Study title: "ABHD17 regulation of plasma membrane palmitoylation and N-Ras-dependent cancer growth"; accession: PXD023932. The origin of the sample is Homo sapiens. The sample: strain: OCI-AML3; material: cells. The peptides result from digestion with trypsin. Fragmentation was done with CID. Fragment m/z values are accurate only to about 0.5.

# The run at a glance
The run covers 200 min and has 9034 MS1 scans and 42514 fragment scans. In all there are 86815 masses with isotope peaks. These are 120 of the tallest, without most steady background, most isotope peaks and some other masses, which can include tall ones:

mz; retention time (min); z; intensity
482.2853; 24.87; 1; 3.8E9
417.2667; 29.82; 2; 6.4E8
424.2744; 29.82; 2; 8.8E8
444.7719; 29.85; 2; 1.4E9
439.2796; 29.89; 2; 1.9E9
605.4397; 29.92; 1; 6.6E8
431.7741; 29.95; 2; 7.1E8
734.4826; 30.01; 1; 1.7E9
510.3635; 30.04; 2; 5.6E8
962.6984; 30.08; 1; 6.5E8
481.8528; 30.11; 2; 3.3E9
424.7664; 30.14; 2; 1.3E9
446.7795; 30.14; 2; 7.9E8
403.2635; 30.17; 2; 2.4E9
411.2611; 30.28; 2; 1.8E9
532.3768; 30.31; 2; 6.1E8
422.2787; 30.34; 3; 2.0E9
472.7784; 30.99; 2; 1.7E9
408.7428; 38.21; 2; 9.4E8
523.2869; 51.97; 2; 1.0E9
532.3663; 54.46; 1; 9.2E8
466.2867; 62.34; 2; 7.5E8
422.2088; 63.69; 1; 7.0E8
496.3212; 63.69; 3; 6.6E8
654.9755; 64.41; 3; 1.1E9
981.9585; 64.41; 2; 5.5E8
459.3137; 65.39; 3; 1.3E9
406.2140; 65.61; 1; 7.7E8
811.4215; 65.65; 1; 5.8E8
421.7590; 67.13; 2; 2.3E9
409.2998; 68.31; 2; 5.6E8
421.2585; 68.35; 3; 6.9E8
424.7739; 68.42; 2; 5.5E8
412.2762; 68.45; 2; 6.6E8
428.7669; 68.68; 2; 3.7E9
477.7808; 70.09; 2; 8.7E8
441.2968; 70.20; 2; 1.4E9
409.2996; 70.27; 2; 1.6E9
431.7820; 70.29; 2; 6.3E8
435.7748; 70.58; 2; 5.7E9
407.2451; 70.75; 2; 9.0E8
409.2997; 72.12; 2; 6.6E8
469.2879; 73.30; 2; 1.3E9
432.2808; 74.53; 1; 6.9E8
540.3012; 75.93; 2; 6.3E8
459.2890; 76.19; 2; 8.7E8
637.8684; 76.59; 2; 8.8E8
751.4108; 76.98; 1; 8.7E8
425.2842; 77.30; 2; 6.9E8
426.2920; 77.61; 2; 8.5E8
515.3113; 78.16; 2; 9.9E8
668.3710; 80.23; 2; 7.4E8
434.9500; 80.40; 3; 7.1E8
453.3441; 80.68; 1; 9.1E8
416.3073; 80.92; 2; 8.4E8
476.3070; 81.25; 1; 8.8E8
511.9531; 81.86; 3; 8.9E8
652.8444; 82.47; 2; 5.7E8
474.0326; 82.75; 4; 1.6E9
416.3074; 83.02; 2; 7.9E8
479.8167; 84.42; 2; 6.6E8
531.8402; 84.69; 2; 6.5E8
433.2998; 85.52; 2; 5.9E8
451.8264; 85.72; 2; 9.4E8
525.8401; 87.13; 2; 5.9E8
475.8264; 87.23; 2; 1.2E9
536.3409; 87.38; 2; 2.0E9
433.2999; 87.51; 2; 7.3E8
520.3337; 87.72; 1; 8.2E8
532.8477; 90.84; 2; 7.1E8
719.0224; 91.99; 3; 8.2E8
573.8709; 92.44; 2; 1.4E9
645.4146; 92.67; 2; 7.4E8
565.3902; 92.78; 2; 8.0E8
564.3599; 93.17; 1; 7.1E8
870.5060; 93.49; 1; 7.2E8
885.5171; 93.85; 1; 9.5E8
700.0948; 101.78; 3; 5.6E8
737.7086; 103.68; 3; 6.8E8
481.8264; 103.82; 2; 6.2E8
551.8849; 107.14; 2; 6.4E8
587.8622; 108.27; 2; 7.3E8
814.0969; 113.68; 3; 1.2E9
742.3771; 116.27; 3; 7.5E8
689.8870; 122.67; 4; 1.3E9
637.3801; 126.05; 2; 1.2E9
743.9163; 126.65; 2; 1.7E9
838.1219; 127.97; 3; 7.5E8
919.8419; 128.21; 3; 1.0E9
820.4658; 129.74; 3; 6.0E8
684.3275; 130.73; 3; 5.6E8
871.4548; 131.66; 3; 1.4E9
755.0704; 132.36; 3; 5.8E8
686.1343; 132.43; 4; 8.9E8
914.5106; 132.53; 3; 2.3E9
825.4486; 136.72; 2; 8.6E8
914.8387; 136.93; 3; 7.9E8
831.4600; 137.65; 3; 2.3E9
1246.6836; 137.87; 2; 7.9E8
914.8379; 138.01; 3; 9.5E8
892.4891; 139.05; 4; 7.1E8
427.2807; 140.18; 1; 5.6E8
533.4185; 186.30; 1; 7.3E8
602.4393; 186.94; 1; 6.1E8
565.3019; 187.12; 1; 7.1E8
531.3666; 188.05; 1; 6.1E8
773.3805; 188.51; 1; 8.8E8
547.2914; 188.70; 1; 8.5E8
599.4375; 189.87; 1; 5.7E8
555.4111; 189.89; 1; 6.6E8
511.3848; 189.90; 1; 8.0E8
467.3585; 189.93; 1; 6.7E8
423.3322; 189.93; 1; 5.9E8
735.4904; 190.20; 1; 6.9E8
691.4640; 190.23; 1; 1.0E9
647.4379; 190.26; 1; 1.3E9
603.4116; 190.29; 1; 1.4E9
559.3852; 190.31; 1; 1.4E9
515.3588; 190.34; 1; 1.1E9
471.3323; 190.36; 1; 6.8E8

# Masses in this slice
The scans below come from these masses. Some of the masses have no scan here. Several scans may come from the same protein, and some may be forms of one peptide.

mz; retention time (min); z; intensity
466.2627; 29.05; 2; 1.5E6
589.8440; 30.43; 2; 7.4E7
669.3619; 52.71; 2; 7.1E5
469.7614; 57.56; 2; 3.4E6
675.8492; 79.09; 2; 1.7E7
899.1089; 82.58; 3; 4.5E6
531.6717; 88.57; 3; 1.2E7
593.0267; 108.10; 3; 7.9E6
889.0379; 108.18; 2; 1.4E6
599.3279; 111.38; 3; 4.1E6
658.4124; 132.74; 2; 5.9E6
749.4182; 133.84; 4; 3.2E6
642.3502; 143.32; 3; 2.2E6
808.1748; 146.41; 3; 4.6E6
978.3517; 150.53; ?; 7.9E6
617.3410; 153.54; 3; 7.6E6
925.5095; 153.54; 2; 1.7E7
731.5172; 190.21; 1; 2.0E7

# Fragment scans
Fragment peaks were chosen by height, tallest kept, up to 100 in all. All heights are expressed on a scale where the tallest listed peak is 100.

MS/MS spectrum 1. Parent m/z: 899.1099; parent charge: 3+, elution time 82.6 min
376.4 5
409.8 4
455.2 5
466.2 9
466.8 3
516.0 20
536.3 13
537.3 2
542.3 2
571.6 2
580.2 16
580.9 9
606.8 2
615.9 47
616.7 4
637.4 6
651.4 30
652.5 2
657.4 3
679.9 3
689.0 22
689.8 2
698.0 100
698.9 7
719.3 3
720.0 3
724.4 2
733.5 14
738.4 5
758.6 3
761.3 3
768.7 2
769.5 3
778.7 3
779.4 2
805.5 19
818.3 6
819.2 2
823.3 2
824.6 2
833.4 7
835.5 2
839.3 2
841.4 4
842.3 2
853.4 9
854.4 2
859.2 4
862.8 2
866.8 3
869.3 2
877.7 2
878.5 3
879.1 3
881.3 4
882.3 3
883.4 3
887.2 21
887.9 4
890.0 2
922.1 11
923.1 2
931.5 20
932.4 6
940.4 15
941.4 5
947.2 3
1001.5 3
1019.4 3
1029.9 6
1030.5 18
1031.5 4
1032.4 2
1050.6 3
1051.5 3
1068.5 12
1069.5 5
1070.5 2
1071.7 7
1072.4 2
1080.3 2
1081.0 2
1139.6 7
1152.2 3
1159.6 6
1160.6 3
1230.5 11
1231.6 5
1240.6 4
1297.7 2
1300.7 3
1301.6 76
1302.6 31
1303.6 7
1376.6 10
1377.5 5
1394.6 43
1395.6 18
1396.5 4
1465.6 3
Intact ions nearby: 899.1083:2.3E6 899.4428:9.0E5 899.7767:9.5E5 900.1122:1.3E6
Assigned peaks:
376.4,y1
536.3,y2
637.4,y3
738.4,y4
853.4,y5
940.4,y6
1068.5,y7
1139.6,y8
1240.6,y9
1297.7,y10
1394.6,y11
698.0,y11²⁺
1465.6,y12
733.5,y12²⁺
833.4,y14²⁺
761.3,b4
818.3,b5
931.5,b6
466.2,b6²⁺
1030.5,b7
516.0,b7²⁺
1159.6,b8
580.2,b8²⁺
1230.5,b9
615.9,b9²⁺
1301.6,b10
651.4,b10²⁺
922.1,b16²⁺
1376.6,y11-H2O
689.0,y11-H2O²⁺
805.5,b14-H2O²⁺
537.3,y2+i
819.2,b5+i
854.4,y5+i
932.4,b6+i
941.4,y6+i
1031.5,b7+i
1069.5,y7+i
1231.6,b9+i
1302.6,b10+i
1377.5,y11-H2O+i
1395.6,y11+i
First choice: [TMT6plex]-C[Carbamidomethyl]ENQGLVEAAPGTAQSDTTC[Carbamidomethyl]K[TMT6plex]
Assignment confidence: very strong
Runners-up: none found

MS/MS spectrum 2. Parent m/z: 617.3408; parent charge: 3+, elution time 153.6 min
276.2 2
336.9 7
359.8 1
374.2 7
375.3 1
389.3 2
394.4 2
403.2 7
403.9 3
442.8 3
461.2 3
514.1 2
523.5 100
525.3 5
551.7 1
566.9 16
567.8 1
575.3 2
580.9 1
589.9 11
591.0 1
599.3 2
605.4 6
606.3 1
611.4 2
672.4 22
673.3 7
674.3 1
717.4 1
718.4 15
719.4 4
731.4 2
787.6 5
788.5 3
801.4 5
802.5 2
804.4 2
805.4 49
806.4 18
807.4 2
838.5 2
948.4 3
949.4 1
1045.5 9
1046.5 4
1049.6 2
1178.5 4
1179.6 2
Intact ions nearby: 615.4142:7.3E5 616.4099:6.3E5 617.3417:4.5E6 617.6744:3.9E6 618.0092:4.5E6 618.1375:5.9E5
Assigned peaks:
672.4,y5
336.9,y5²⁺
801.4,y6
948.4,y7
1045.5,y8
523.5,y8²⁺
566.9,y9²⁺
605.4,b3
718.4,b4
805.4,b5
403.2,b5²⁺
1049.6,b7
525.3,b7²⁺
1178.5,b8
589.9,b8²⁺
731.4,b10²⁺
442.8,b6-H2O²⁺
606.3,b3+i
673.3,y5+i
719.4,b4+i
802.5,y6+i
806.4,b5+i
949.4,y7+i
1046.5,y8+i
1179.6,b8+i
First choice: [TMT6plex]-VFEISPFEPWITR
Assignment confidence: very strong
Runners-up: none found

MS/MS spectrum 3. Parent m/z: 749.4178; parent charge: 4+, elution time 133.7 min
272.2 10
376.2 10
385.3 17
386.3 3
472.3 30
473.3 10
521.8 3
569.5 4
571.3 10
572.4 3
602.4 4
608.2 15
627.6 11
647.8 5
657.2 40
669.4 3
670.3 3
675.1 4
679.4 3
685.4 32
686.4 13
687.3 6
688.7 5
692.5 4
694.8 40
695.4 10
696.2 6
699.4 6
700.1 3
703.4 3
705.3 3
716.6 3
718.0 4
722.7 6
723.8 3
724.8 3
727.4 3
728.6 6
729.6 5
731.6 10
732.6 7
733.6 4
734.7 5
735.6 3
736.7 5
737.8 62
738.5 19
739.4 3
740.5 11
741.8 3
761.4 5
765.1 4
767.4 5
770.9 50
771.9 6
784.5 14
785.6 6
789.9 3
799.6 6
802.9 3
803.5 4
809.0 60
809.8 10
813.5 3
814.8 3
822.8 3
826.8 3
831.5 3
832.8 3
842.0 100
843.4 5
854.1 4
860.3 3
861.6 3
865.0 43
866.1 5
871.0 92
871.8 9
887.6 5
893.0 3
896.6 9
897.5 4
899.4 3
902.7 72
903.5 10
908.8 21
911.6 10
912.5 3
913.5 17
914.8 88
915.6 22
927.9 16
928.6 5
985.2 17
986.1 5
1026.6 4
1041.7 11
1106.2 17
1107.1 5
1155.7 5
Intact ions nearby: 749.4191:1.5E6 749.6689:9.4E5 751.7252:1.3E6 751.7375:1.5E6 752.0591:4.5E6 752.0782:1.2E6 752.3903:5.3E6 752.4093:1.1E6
Assigned peaks:
272.2,y2
385.3,y3
472.3,y4
571.3,y5
685.4,y6
784.5,y7
913.5,y8
1026.6,y9
627.6,b6²⁺
740.5,b8²⁺
911.6,b11²⁺
608.2,b11³⁺
985.2,b12²⁺
657.2,b12³⁺
1041.7,b13²⁺
1106.2,b14²⁺
737.8,b14³⁺
770.9,b15³⁺
809.0,b16³⁺
842.0,b17³⁺
871.0,b18³⁺
908.8,b19³⁺
386.3,y3+i
473.3,y4+i
572.4,y5+i
686.4,y6+i
785.6,y7+i
First choice: [TMT6plex]-LHEWTK[TMT6plex]PENLDFIEVNVSLPR
Assignment confidence: very strong
Runners-up: none found

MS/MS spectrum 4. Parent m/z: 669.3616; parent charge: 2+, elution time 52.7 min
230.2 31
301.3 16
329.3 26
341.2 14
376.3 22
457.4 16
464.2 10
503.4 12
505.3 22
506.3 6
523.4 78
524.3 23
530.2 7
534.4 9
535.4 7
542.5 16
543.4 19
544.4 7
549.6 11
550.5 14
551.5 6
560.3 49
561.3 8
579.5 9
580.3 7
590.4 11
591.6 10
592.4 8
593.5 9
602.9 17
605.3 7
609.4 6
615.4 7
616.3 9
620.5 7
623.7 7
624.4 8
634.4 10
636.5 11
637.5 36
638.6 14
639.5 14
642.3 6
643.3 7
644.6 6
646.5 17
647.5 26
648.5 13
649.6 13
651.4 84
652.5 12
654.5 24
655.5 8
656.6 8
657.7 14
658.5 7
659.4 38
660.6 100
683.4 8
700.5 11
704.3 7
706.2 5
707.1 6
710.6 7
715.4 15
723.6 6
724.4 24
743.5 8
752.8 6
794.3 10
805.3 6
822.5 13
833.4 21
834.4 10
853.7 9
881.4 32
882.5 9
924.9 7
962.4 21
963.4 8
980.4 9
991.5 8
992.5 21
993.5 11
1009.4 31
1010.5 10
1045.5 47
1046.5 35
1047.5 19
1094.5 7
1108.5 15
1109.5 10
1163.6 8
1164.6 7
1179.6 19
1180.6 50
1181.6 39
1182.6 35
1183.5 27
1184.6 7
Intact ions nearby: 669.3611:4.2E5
Assigned peaks:
376.3,y1
505.3,y2
634.4,y3
794.3,y4
881.4,y5
1009.4,y6
329.3,b1
457.4,b2
704.3,b4
833.4,b5
962.4,b6
616.3,y3-H2O
991.5,y6-H2O
992.5,y6-NH3
301.3,a1
660.6,prec-H2O²⁺
506.3,y2+i
834.4,b5+i
882.5,y5+i
963.4,b6+i
993.5,y6-NH3+i
1010.5,y6+i
First choice: [TMT6plex]-VQSC[Carbamidomethyl]EEK[TMT6plex]
Assignment confidence: very strong
Runners-up: none found

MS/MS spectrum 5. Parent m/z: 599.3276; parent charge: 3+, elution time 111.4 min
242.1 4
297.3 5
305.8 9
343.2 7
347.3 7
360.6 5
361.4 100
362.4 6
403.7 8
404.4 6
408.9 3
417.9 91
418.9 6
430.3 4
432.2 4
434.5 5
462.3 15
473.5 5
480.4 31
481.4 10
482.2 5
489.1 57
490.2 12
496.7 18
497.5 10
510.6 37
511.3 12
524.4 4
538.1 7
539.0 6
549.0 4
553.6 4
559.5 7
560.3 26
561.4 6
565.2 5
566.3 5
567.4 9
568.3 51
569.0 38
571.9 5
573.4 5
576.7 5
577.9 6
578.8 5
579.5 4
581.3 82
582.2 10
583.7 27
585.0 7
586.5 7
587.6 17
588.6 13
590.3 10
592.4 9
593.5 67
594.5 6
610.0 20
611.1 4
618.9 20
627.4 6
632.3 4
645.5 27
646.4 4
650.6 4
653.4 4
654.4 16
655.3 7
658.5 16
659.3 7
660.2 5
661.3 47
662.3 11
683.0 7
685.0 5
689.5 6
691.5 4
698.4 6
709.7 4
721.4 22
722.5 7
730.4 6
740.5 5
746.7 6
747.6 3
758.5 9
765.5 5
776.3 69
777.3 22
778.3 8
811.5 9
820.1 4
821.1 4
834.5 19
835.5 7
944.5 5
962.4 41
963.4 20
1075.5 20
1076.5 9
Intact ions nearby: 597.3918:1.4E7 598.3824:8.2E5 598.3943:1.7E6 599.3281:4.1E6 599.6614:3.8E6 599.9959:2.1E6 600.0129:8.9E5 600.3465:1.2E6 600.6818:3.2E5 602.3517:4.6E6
Assigned peaks:
432.2,y3
489.1,y4
560.3,y5
661.3,y6
776.3,y7
962.4,y8
1075.5,y9
343.2,b1
480.4,b2
721.4,b4
361.4,b4²⁺
834.5,b5
417.9,b5²⁺
510.6,b6²⁺
568.3,b7²⁺
618.9,b8²⁺
654.4,b9²⁺
683.0,b10²⁺
811.5,b12²⁺
462.3,b2-H2O
610.0,b8-H2O²⁺
645.5,b9-H2O²⁺
481.4,b2+i
490.2,y4+i
561.4,y5+i
662.3,y6+i
722.5,b4+i
777.3,y7+i
835.5,b5+i
963.4,y8+i
1076.5,y9+i
First choice: [TMT6plex]-IHLQLWDTAGQER
Assignment confidence: very strong
Runners-up: none found

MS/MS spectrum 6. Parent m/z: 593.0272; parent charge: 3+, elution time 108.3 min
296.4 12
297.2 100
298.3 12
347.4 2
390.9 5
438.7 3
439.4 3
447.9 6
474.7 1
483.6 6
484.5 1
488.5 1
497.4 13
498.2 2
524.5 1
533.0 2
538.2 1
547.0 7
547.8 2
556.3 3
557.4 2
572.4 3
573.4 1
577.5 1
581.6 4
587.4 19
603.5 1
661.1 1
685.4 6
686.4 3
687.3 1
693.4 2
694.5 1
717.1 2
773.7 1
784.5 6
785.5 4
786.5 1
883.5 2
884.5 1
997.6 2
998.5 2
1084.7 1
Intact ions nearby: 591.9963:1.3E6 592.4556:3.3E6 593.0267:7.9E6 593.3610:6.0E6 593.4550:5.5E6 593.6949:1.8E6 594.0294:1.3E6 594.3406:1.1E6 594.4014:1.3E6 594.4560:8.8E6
Assigned peaks:
572.4,y5
685.4,y6
784.5,y7
883.5,y8
997.6,y9
556.3,b3
347.4,b4²⁺
390.9,b5²⁺
447.9,b6²⁺
497.4,b7²⁺
547.0,b8²⁺
717.1,b11²⁺
587.4,prec-H2O³⁺
557.4,b3+i
573.4,y5+i
686.4,y6+i
785.5,y7+i
884.5,y8+i
998.5,y9+i
First choice: [TMT6plex]-VVQHSNVVINLIGR
Assignment confidence: very strong
Runners-up: none found

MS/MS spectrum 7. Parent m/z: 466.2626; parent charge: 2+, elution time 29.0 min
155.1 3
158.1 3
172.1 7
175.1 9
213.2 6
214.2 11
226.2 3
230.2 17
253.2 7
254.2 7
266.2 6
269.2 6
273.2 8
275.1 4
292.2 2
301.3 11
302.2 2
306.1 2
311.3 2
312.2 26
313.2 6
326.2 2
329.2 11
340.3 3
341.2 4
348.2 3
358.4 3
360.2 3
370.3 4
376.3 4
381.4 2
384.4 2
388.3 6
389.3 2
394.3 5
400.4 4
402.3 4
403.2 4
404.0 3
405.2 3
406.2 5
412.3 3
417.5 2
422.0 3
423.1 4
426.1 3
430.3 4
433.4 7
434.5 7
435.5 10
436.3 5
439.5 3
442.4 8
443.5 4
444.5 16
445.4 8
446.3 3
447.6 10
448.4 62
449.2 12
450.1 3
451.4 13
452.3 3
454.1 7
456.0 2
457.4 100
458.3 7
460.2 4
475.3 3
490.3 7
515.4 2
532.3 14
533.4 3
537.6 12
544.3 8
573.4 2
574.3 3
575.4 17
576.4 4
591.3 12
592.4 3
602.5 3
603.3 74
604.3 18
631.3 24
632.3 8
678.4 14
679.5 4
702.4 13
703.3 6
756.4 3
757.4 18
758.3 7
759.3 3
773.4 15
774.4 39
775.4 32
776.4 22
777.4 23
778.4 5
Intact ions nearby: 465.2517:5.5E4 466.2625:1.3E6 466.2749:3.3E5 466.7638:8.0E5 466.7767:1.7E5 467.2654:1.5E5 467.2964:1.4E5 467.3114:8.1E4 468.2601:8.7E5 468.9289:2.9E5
Assigned peaks:
175.1,y1
329.2,y3
544.3,y6
631.3,y7
301.3,b1
388.3,b2
475.3,b3
532.3,b4
603.3,b5
757.4,b7
158.1,y1-NH3
214.2,y2-H2O
312.2,y3-NH3
370.3,b2-H2O
273.2,a1
360.2,a2
575.4,a5
533.4,b4+i
604.3,b5+i
632.3,y7+i
758.3,b7+i
First choice: [TMT6plex]-ASSGAPGR
Assignment confidence: very strong
Runners-up: none found

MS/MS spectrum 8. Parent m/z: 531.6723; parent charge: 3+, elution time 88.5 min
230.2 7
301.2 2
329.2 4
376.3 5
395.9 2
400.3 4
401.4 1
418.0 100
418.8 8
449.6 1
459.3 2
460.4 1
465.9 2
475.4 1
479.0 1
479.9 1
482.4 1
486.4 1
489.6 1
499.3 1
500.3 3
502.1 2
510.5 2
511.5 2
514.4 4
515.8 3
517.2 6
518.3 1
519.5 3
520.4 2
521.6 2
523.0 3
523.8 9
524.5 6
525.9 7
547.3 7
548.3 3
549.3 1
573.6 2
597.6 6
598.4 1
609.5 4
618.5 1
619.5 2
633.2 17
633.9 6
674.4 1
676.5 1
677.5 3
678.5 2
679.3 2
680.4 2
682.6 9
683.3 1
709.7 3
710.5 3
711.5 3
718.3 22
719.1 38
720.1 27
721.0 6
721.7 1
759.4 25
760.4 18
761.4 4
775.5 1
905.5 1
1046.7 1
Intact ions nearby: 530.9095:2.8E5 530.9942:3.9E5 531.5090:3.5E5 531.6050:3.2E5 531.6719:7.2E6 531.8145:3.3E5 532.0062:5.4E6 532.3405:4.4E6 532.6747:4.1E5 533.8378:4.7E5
Assigned peaks:
376.3,y1
418.0,y3²⁺
523.8,y5²⁺
597.6,y6²⁺
633.2,y7²⁺
329.2,b1
400.3,b2
547.3,b3
759.4,b5
609.5,b7²⁺
301.2,a1
401.4,b2+i
548.3,b3+i
First choice: [TMT6plex]-VAFPDTK[TMT6plex]K[TMT6plex]
Assignment confidence: very strong
Runners-up: none found

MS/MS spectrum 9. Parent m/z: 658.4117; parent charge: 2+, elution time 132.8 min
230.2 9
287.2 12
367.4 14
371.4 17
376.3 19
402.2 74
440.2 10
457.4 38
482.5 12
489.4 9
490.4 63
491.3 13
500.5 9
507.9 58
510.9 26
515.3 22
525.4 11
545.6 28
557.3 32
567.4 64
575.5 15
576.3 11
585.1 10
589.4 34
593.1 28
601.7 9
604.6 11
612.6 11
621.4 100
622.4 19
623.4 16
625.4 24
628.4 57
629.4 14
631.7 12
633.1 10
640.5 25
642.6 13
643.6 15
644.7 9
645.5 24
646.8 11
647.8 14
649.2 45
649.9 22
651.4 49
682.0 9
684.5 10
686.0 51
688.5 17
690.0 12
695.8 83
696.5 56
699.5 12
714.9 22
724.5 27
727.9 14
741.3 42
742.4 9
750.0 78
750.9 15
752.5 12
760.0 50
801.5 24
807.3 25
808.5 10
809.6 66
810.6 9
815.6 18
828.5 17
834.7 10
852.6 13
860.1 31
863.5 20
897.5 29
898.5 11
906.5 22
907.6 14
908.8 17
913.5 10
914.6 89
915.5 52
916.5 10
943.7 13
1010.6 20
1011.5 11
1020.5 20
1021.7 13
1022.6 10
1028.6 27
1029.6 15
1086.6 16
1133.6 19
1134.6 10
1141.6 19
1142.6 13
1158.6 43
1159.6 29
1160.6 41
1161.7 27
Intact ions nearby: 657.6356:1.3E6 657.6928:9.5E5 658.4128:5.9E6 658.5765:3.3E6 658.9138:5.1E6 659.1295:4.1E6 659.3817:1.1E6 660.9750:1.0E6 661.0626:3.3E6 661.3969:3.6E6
Assigned peaks:
575.5,y5
688.5,y6
801.5,y7
914.6,y8
287.2,b1
402.2,b2
515.3,b3
628.4,b4
741.3,b5
828.5,b6
1028.6,b8
1141.6,b9
897.5,b7-H2O
1010.6,b8-H2O
649.2,prec-H2O²⁺
629.4,b4+i
742.4,b5+i
898.5,b7-H2O+i
1011.5,b8-H2O+i
1142.6,b9+i
First choice: [TMT6plex]-GDILLSSLIR
Assignment confidence: very strong
Runners-up: none found

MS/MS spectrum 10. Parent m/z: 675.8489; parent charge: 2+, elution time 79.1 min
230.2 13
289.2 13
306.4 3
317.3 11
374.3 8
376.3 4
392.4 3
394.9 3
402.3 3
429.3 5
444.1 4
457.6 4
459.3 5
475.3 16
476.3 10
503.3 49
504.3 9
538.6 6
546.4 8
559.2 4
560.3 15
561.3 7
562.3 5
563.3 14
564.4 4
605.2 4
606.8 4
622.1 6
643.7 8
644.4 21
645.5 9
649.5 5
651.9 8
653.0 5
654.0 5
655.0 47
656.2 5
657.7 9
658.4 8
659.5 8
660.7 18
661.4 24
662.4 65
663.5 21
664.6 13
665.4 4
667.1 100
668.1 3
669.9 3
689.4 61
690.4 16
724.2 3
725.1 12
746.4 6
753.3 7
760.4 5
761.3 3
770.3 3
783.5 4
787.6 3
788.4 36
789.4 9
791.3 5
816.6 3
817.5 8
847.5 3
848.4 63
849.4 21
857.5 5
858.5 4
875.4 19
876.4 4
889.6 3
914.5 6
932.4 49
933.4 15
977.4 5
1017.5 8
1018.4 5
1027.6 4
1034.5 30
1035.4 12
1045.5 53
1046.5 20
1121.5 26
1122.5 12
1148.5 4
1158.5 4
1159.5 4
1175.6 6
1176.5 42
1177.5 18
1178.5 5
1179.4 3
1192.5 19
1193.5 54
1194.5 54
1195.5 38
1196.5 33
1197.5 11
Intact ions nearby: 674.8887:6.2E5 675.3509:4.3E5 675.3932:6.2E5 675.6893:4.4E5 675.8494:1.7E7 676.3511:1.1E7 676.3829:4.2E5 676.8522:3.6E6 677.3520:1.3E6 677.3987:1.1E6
Assigned peaks:
563.3,y5
662.4,y6
791.3,y7
848.4,y8
977.4,y9
1034.5,y10
317.3,b1
374.3,b2
503.3,b3
560.3,b4
689.4,b5
788.4,b6
875.4,b7
932.4,b8
1045.5,b9
1176.5,b10
459.3,y4-NH3
770.3,b6-H2O
857.5,b7-H2O
914.5,b8-H2O
1158.5,b10-H2O
289.2,a1
475.3,a3
760.4,a6
1148.5,a10
1017.5,a9 or y10-NH3
667.1,prec-H2O²⁺
504.3,b3+i
561.3,b4+i
564.4,y5+i
663.5,y6+i
690.4,b5+i
789.4,b6+i
849.4,y8+i
858.5,b7-H2O+i
876.4,b7+i
933.4,b8+i
1035.4,y10+i
1046.5,b9+i
1159.5,b10-H2O+i
1177.5,b10+i
First choice: [TMT6plex]-SGEGEVSGLMR
Assignment confidence: very strong
Runners-up: none found

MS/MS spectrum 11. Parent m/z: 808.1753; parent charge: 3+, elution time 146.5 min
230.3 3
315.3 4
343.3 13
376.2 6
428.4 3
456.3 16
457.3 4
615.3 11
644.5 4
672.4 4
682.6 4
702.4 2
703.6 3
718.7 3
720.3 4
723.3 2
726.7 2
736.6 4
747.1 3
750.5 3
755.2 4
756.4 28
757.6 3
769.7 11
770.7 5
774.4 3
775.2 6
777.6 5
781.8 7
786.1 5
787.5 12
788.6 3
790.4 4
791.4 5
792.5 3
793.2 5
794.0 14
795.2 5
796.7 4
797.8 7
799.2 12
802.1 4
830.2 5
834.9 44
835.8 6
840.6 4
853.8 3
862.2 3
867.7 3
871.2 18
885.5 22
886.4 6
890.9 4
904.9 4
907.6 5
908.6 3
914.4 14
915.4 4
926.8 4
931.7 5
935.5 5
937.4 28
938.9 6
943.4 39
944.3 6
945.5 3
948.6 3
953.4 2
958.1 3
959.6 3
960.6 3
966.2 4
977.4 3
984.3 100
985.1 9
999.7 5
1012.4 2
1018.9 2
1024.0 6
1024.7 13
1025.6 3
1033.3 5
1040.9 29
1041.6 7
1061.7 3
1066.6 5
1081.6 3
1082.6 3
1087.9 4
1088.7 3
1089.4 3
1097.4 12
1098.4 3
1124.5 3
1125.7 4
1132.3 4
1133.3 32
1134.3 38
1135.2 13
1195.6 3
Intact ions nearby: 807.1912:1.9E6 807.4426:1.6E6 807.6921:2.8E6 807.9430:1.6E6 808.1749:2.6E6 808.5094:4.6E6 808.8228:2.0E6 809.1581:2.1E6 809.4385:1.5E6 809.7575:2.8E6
Assigned peaks:
376.2,y1
885.5,y6
1041.6,y7
871.2,y14²⁺
984.3,y16²⁺
1040.9,y17²⁺
343.3,b1
456.3,b2
840.6,b6
1066.6,b8
769.7,b12²⁺
315.3,a1
457.3,b2+i
886.4,y6+i
First choice: [TMT6plex]-LLPEASLLITTRPVALEK[TMT6plex]
Assignment confidence: very strong
Runners-up: none found

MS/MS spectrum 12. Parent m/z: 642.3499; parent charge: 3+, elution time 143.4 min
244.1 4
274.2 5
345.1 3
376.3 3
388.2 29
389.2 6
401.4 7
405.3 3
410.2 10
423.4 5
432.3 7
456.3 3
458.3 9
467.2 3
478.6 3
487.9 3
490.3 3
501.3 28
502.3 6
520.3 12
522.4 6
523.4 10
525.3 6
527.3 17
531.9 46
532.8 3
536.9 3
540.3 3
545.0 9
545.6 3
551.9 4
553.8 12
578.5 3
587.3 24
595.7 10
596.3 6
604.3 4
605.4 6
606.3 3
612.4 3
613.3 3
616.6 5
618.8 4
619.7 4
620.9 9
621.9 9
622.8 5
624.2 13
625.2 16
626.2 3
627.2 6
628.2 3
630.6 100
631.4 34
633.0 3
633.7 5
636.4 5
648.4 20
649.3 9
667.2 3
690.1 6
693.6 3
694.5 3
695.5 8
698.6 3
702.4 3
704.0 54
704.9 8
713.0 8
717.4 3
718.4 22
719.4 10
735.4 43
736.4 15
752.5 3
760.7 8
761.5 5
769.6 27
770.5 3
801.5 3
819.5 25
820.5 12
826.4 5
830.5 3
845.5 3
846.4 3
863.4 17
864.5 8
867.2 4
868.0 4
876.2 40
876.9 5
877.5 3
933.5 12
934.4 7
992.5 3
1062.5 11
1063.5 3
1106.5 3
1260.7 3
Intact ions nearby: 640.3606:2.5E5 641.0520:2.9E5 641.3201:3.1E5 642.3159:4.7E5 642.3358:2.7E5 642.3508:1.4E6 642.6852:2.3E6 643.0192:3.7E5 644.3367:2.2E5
Assigned peaks:
274.2,y2
388.2,y3
501.3,y4
648.4,y5
735.4,y6
863.4,y7
432.3,y7²⁺
992.5,y8
1106.5,y9
553.8,y9²⁺
604.3,y10²⁺
490.3,b2
605.4,b3
819.5,b5
410.2,b5²⁺
933.5,b6
1062.5,b7
531.9,b7²⁺
769.6,b11²⁺
826.4,b12²⁺
876.2,b13²⁺
717.4,y6-H2O
545.0,y9-H2O²⁺
801.5,b5-H2O
630.6,b9-H2O²⁺
704.0,b10-H2O²⁺
760.7,b11-H2O²⁺
718.4,b4 or y12²⁺
389.2,y3+i
502.3,y4+i
649.3,y5+i
736.4,y6+i
820.5,b5+i
864.5,y7+i
934.4,b6+i
1063.5,b7+i
First choice: [TMT6plex]-LFDLTNEQSFLNVR
Assignment confidence: very strong
Runners-up: none found

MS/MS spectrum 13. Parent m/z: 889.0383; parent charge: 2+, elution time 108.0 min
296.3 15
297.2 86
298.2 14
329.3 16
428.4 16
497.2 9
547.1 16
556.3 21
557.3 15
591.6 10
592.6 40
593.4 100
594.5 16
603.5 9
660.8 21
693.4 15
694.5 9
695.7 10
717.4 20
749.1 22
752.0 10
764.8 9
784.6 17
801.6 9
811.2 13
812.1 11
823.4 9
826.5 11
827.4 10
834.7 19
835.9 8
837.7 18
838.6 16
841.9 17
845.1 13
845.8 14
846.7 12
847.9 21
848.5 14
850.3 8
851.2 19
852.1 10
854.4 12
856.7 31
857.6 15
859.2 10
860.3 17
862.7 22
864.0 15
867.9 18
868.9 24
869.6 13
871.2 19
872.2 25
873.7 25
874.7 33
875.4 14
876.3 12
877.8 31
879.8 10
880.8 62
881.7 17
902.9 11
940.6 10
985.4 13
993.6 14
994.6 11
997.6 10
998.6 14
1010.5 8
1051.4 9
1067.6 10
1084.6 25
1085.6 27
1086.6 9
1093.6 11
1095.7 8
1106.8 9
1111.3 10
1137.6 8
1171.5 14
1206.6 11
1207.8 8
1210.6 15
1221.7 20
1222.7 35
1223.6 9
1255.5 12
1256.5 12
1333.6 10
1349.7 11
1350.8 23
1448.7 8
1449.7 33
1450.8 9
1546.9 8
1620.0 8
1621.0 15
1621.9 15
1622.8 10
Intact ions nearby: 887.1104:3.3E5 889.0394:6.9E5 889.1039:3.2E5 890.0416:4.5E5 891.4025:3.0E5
The same neutral mass as scan 6, in a different charge state and at about the same time. Recurring here: scan 6's b3, y7 and y9.
Assigned peaks:
784.6,y7
997.6,y9
1084.6,y10
1221.7,y11
1349.7,y12
1448.7,y13
329.3,b1
428.4,b2
556.3,b3
693.4,b4
993.6,b7
1067.6,y10-NH3
994.6,b7+i
First choice: [TMT6plex]-VVQHSNVVINLIGR
Assignment confidence: very strong
Runners-up: none found

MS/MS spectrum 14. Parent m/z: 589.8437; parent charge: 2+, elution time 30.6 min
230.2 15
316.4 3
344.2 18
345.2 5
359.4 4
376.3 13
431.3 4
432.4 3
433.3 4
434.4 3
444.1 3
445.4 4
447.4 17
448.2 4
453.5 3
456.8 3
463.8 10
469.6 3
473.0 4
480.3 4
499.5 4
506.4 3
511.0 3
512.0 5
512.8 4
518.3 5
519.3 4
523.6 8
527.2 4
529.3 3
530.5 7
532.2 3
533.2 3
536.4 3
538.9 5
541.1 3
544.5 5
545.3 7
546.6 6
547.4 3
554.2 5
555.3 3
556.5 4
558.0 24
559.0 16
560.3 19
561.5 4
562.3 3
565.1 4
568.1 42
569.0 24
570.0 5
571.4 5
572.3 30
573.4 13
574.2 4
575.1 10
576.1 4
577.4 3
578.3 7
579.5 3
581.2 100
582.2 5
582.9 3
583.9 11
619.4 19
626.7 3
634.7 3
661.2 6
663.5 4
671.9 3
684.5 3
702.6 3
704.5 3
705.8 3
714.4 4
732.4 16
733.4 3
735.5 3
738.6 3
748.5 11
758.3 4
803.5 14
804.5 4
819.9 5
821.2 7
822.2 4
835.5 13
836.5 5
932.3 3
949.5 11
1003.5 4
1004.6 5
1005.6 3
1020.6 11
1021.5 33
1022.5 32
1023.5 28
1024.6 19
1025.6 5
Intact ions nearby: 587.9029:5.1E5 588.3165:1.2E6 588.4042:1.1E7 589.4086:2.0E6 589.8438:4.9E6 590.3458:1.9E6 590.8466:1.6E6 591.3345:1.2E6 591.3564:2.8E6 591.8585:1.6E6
Assigned peaks:
376.3,y1
447.4,y2
518.3,y3
619.4,y4
748.5,y5
835.5,y6
344.2,b1
431.3,b2
560.3,b3
732.4,b5
803.5,b6
714.4,b5-H2O
581.2,prec-H2O²⁺
448.2,y2+i
733.4,b5+i
804.5,b6+i
836.5,y6+i
First choice: [TMT6plex]-NSETAAK[TMT6plex]
Assignment confidence: very strong
Runners-up: none found

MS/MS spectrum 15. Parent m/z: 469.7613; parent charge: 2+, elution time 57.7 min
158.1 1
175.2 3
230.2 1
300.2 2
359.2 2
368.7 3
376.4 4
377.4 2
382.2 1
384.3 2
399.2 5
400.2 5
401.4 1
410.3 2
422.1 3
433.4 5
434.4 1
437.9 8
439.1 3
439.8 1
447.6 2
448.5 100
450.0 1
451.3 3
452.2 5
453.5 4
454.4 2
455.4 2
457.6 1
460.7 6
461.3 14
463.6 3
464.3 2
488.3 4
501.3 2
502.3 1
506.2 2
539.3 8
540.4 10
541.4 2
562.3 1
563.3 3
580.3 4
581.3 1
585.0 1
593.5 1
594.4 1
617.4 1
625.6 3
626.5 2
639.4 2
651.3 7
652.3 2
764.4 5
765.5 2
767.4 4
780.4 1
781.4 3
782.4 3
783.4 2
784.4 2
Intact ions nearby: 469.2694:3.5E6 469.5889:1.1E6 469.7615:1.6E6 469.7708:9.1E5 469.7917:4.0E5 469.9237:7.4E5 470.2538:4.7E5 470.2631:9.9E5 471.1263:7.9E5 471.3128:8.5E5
Assigned peaks:
376.4,y1
433.4,y2
580.3,y3
651.3,y4
506.2,b5
488.3,b5-H2O
434.4,y2+i
581.3,y3+i
652.3,y4+i
First choice: SAEAFGK[TMT6plex]
Assignment confidence: moderate
Runners-up: none found

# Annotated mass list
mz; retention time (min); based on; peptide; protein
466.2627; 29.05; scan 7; [TMT6plex]-ASSGAPGR; ABHD17A
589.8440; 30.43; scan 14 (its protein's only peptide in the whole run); [TMT6plex]-NSETAAK[TMT6plex]; ZFAND1 (rests on one peptide)
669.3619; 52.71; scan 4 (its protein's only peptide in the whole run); [TMT6plex]-VQSC[Carbamidomethyl]EEK[TMT6plex]; LY75 (rests on one peptide)
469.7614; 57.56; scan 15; SAEAFGK[TMT6plex] (uncertain); TRIM28, if the peptide is right
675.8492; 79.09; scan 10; [TMT6plex]-SGEGEVSGLMR; TRIM28
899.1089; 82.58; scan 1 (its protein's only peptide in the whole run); [TMT6plex]-C[Carbamidomethyl]ENQGLVEAAPGTAQSDTTC[Carbamidomethyl]K[TMT6plex]; LTBR (rests on one peptide)
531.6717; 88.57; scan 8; [TMT6plex]-VAFPDTK[TMT6plex]K[TMT6plex]; ABHD17A (or a close relative)
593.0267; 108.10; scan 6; [TMT6plex]-VVQHSNVVINLIGR; NDUFA9
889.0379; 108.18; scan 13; [TMT6plex]-VVQHSNVVINLIGR; NDUFA9
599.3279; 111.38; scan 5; [TMT6plex]-IHLQLWDTAGQER; RAB27A
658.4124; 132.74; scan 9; [TMT6plex]-GDILLSSLIR; NLRP3
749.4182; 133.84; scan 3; [TMT6plex]-LHEWTK[TMT6plex]PENLDFIEVNVSLPR; SERPINB1
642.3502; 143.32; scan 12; [TMT6plex]-LFDLTNEQSFLNVR; RAB27A
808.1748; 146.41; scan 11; [TMT6plex]-LLPEASLLITTRPVALEK[TMT6plex]; NLRP3
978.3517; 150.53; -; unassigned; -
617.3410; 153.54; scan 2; [TMT6plex]-VFEISPFEPWITR; NDUFA9
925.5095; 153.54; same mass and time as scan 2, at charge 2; [TMT6plex]-VFEISPFEPWITR; NDUFA9
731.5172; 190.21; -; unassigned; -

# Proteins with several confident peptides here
- Scans 2, 6 and 13: 2 peptides of NADH dehydrogenase [ubiquinone] 1 alpha subcomplex subunit 9, mitochondrial (NDUFA9, Q16795). These scans cover residues 119-132 and 304-316 of its 377 residues.
- Scans 5 and 12: 2 peptides of Ras-related protein Rab-27A (RAB27A, P51159). These scans cover residues 68-80 and 98-111 of its 221 residues.
- Scans 7 and 8: 2 peptides of Alpha/beta hydrolase domain-containing protein 17A (ABHD17A, Q96GS6). These scans cover residues 58-65 and 220-227 of its 310 residues. 1 of the peptides could also come from a close relative.
- Scans 9 and 11: 2 peptides of NACHT, LRR and PYD domains-containing protein 3 (NLRP3, Q96P20). These scans cover residues 328-337 and 340-357 of its 1036 residues.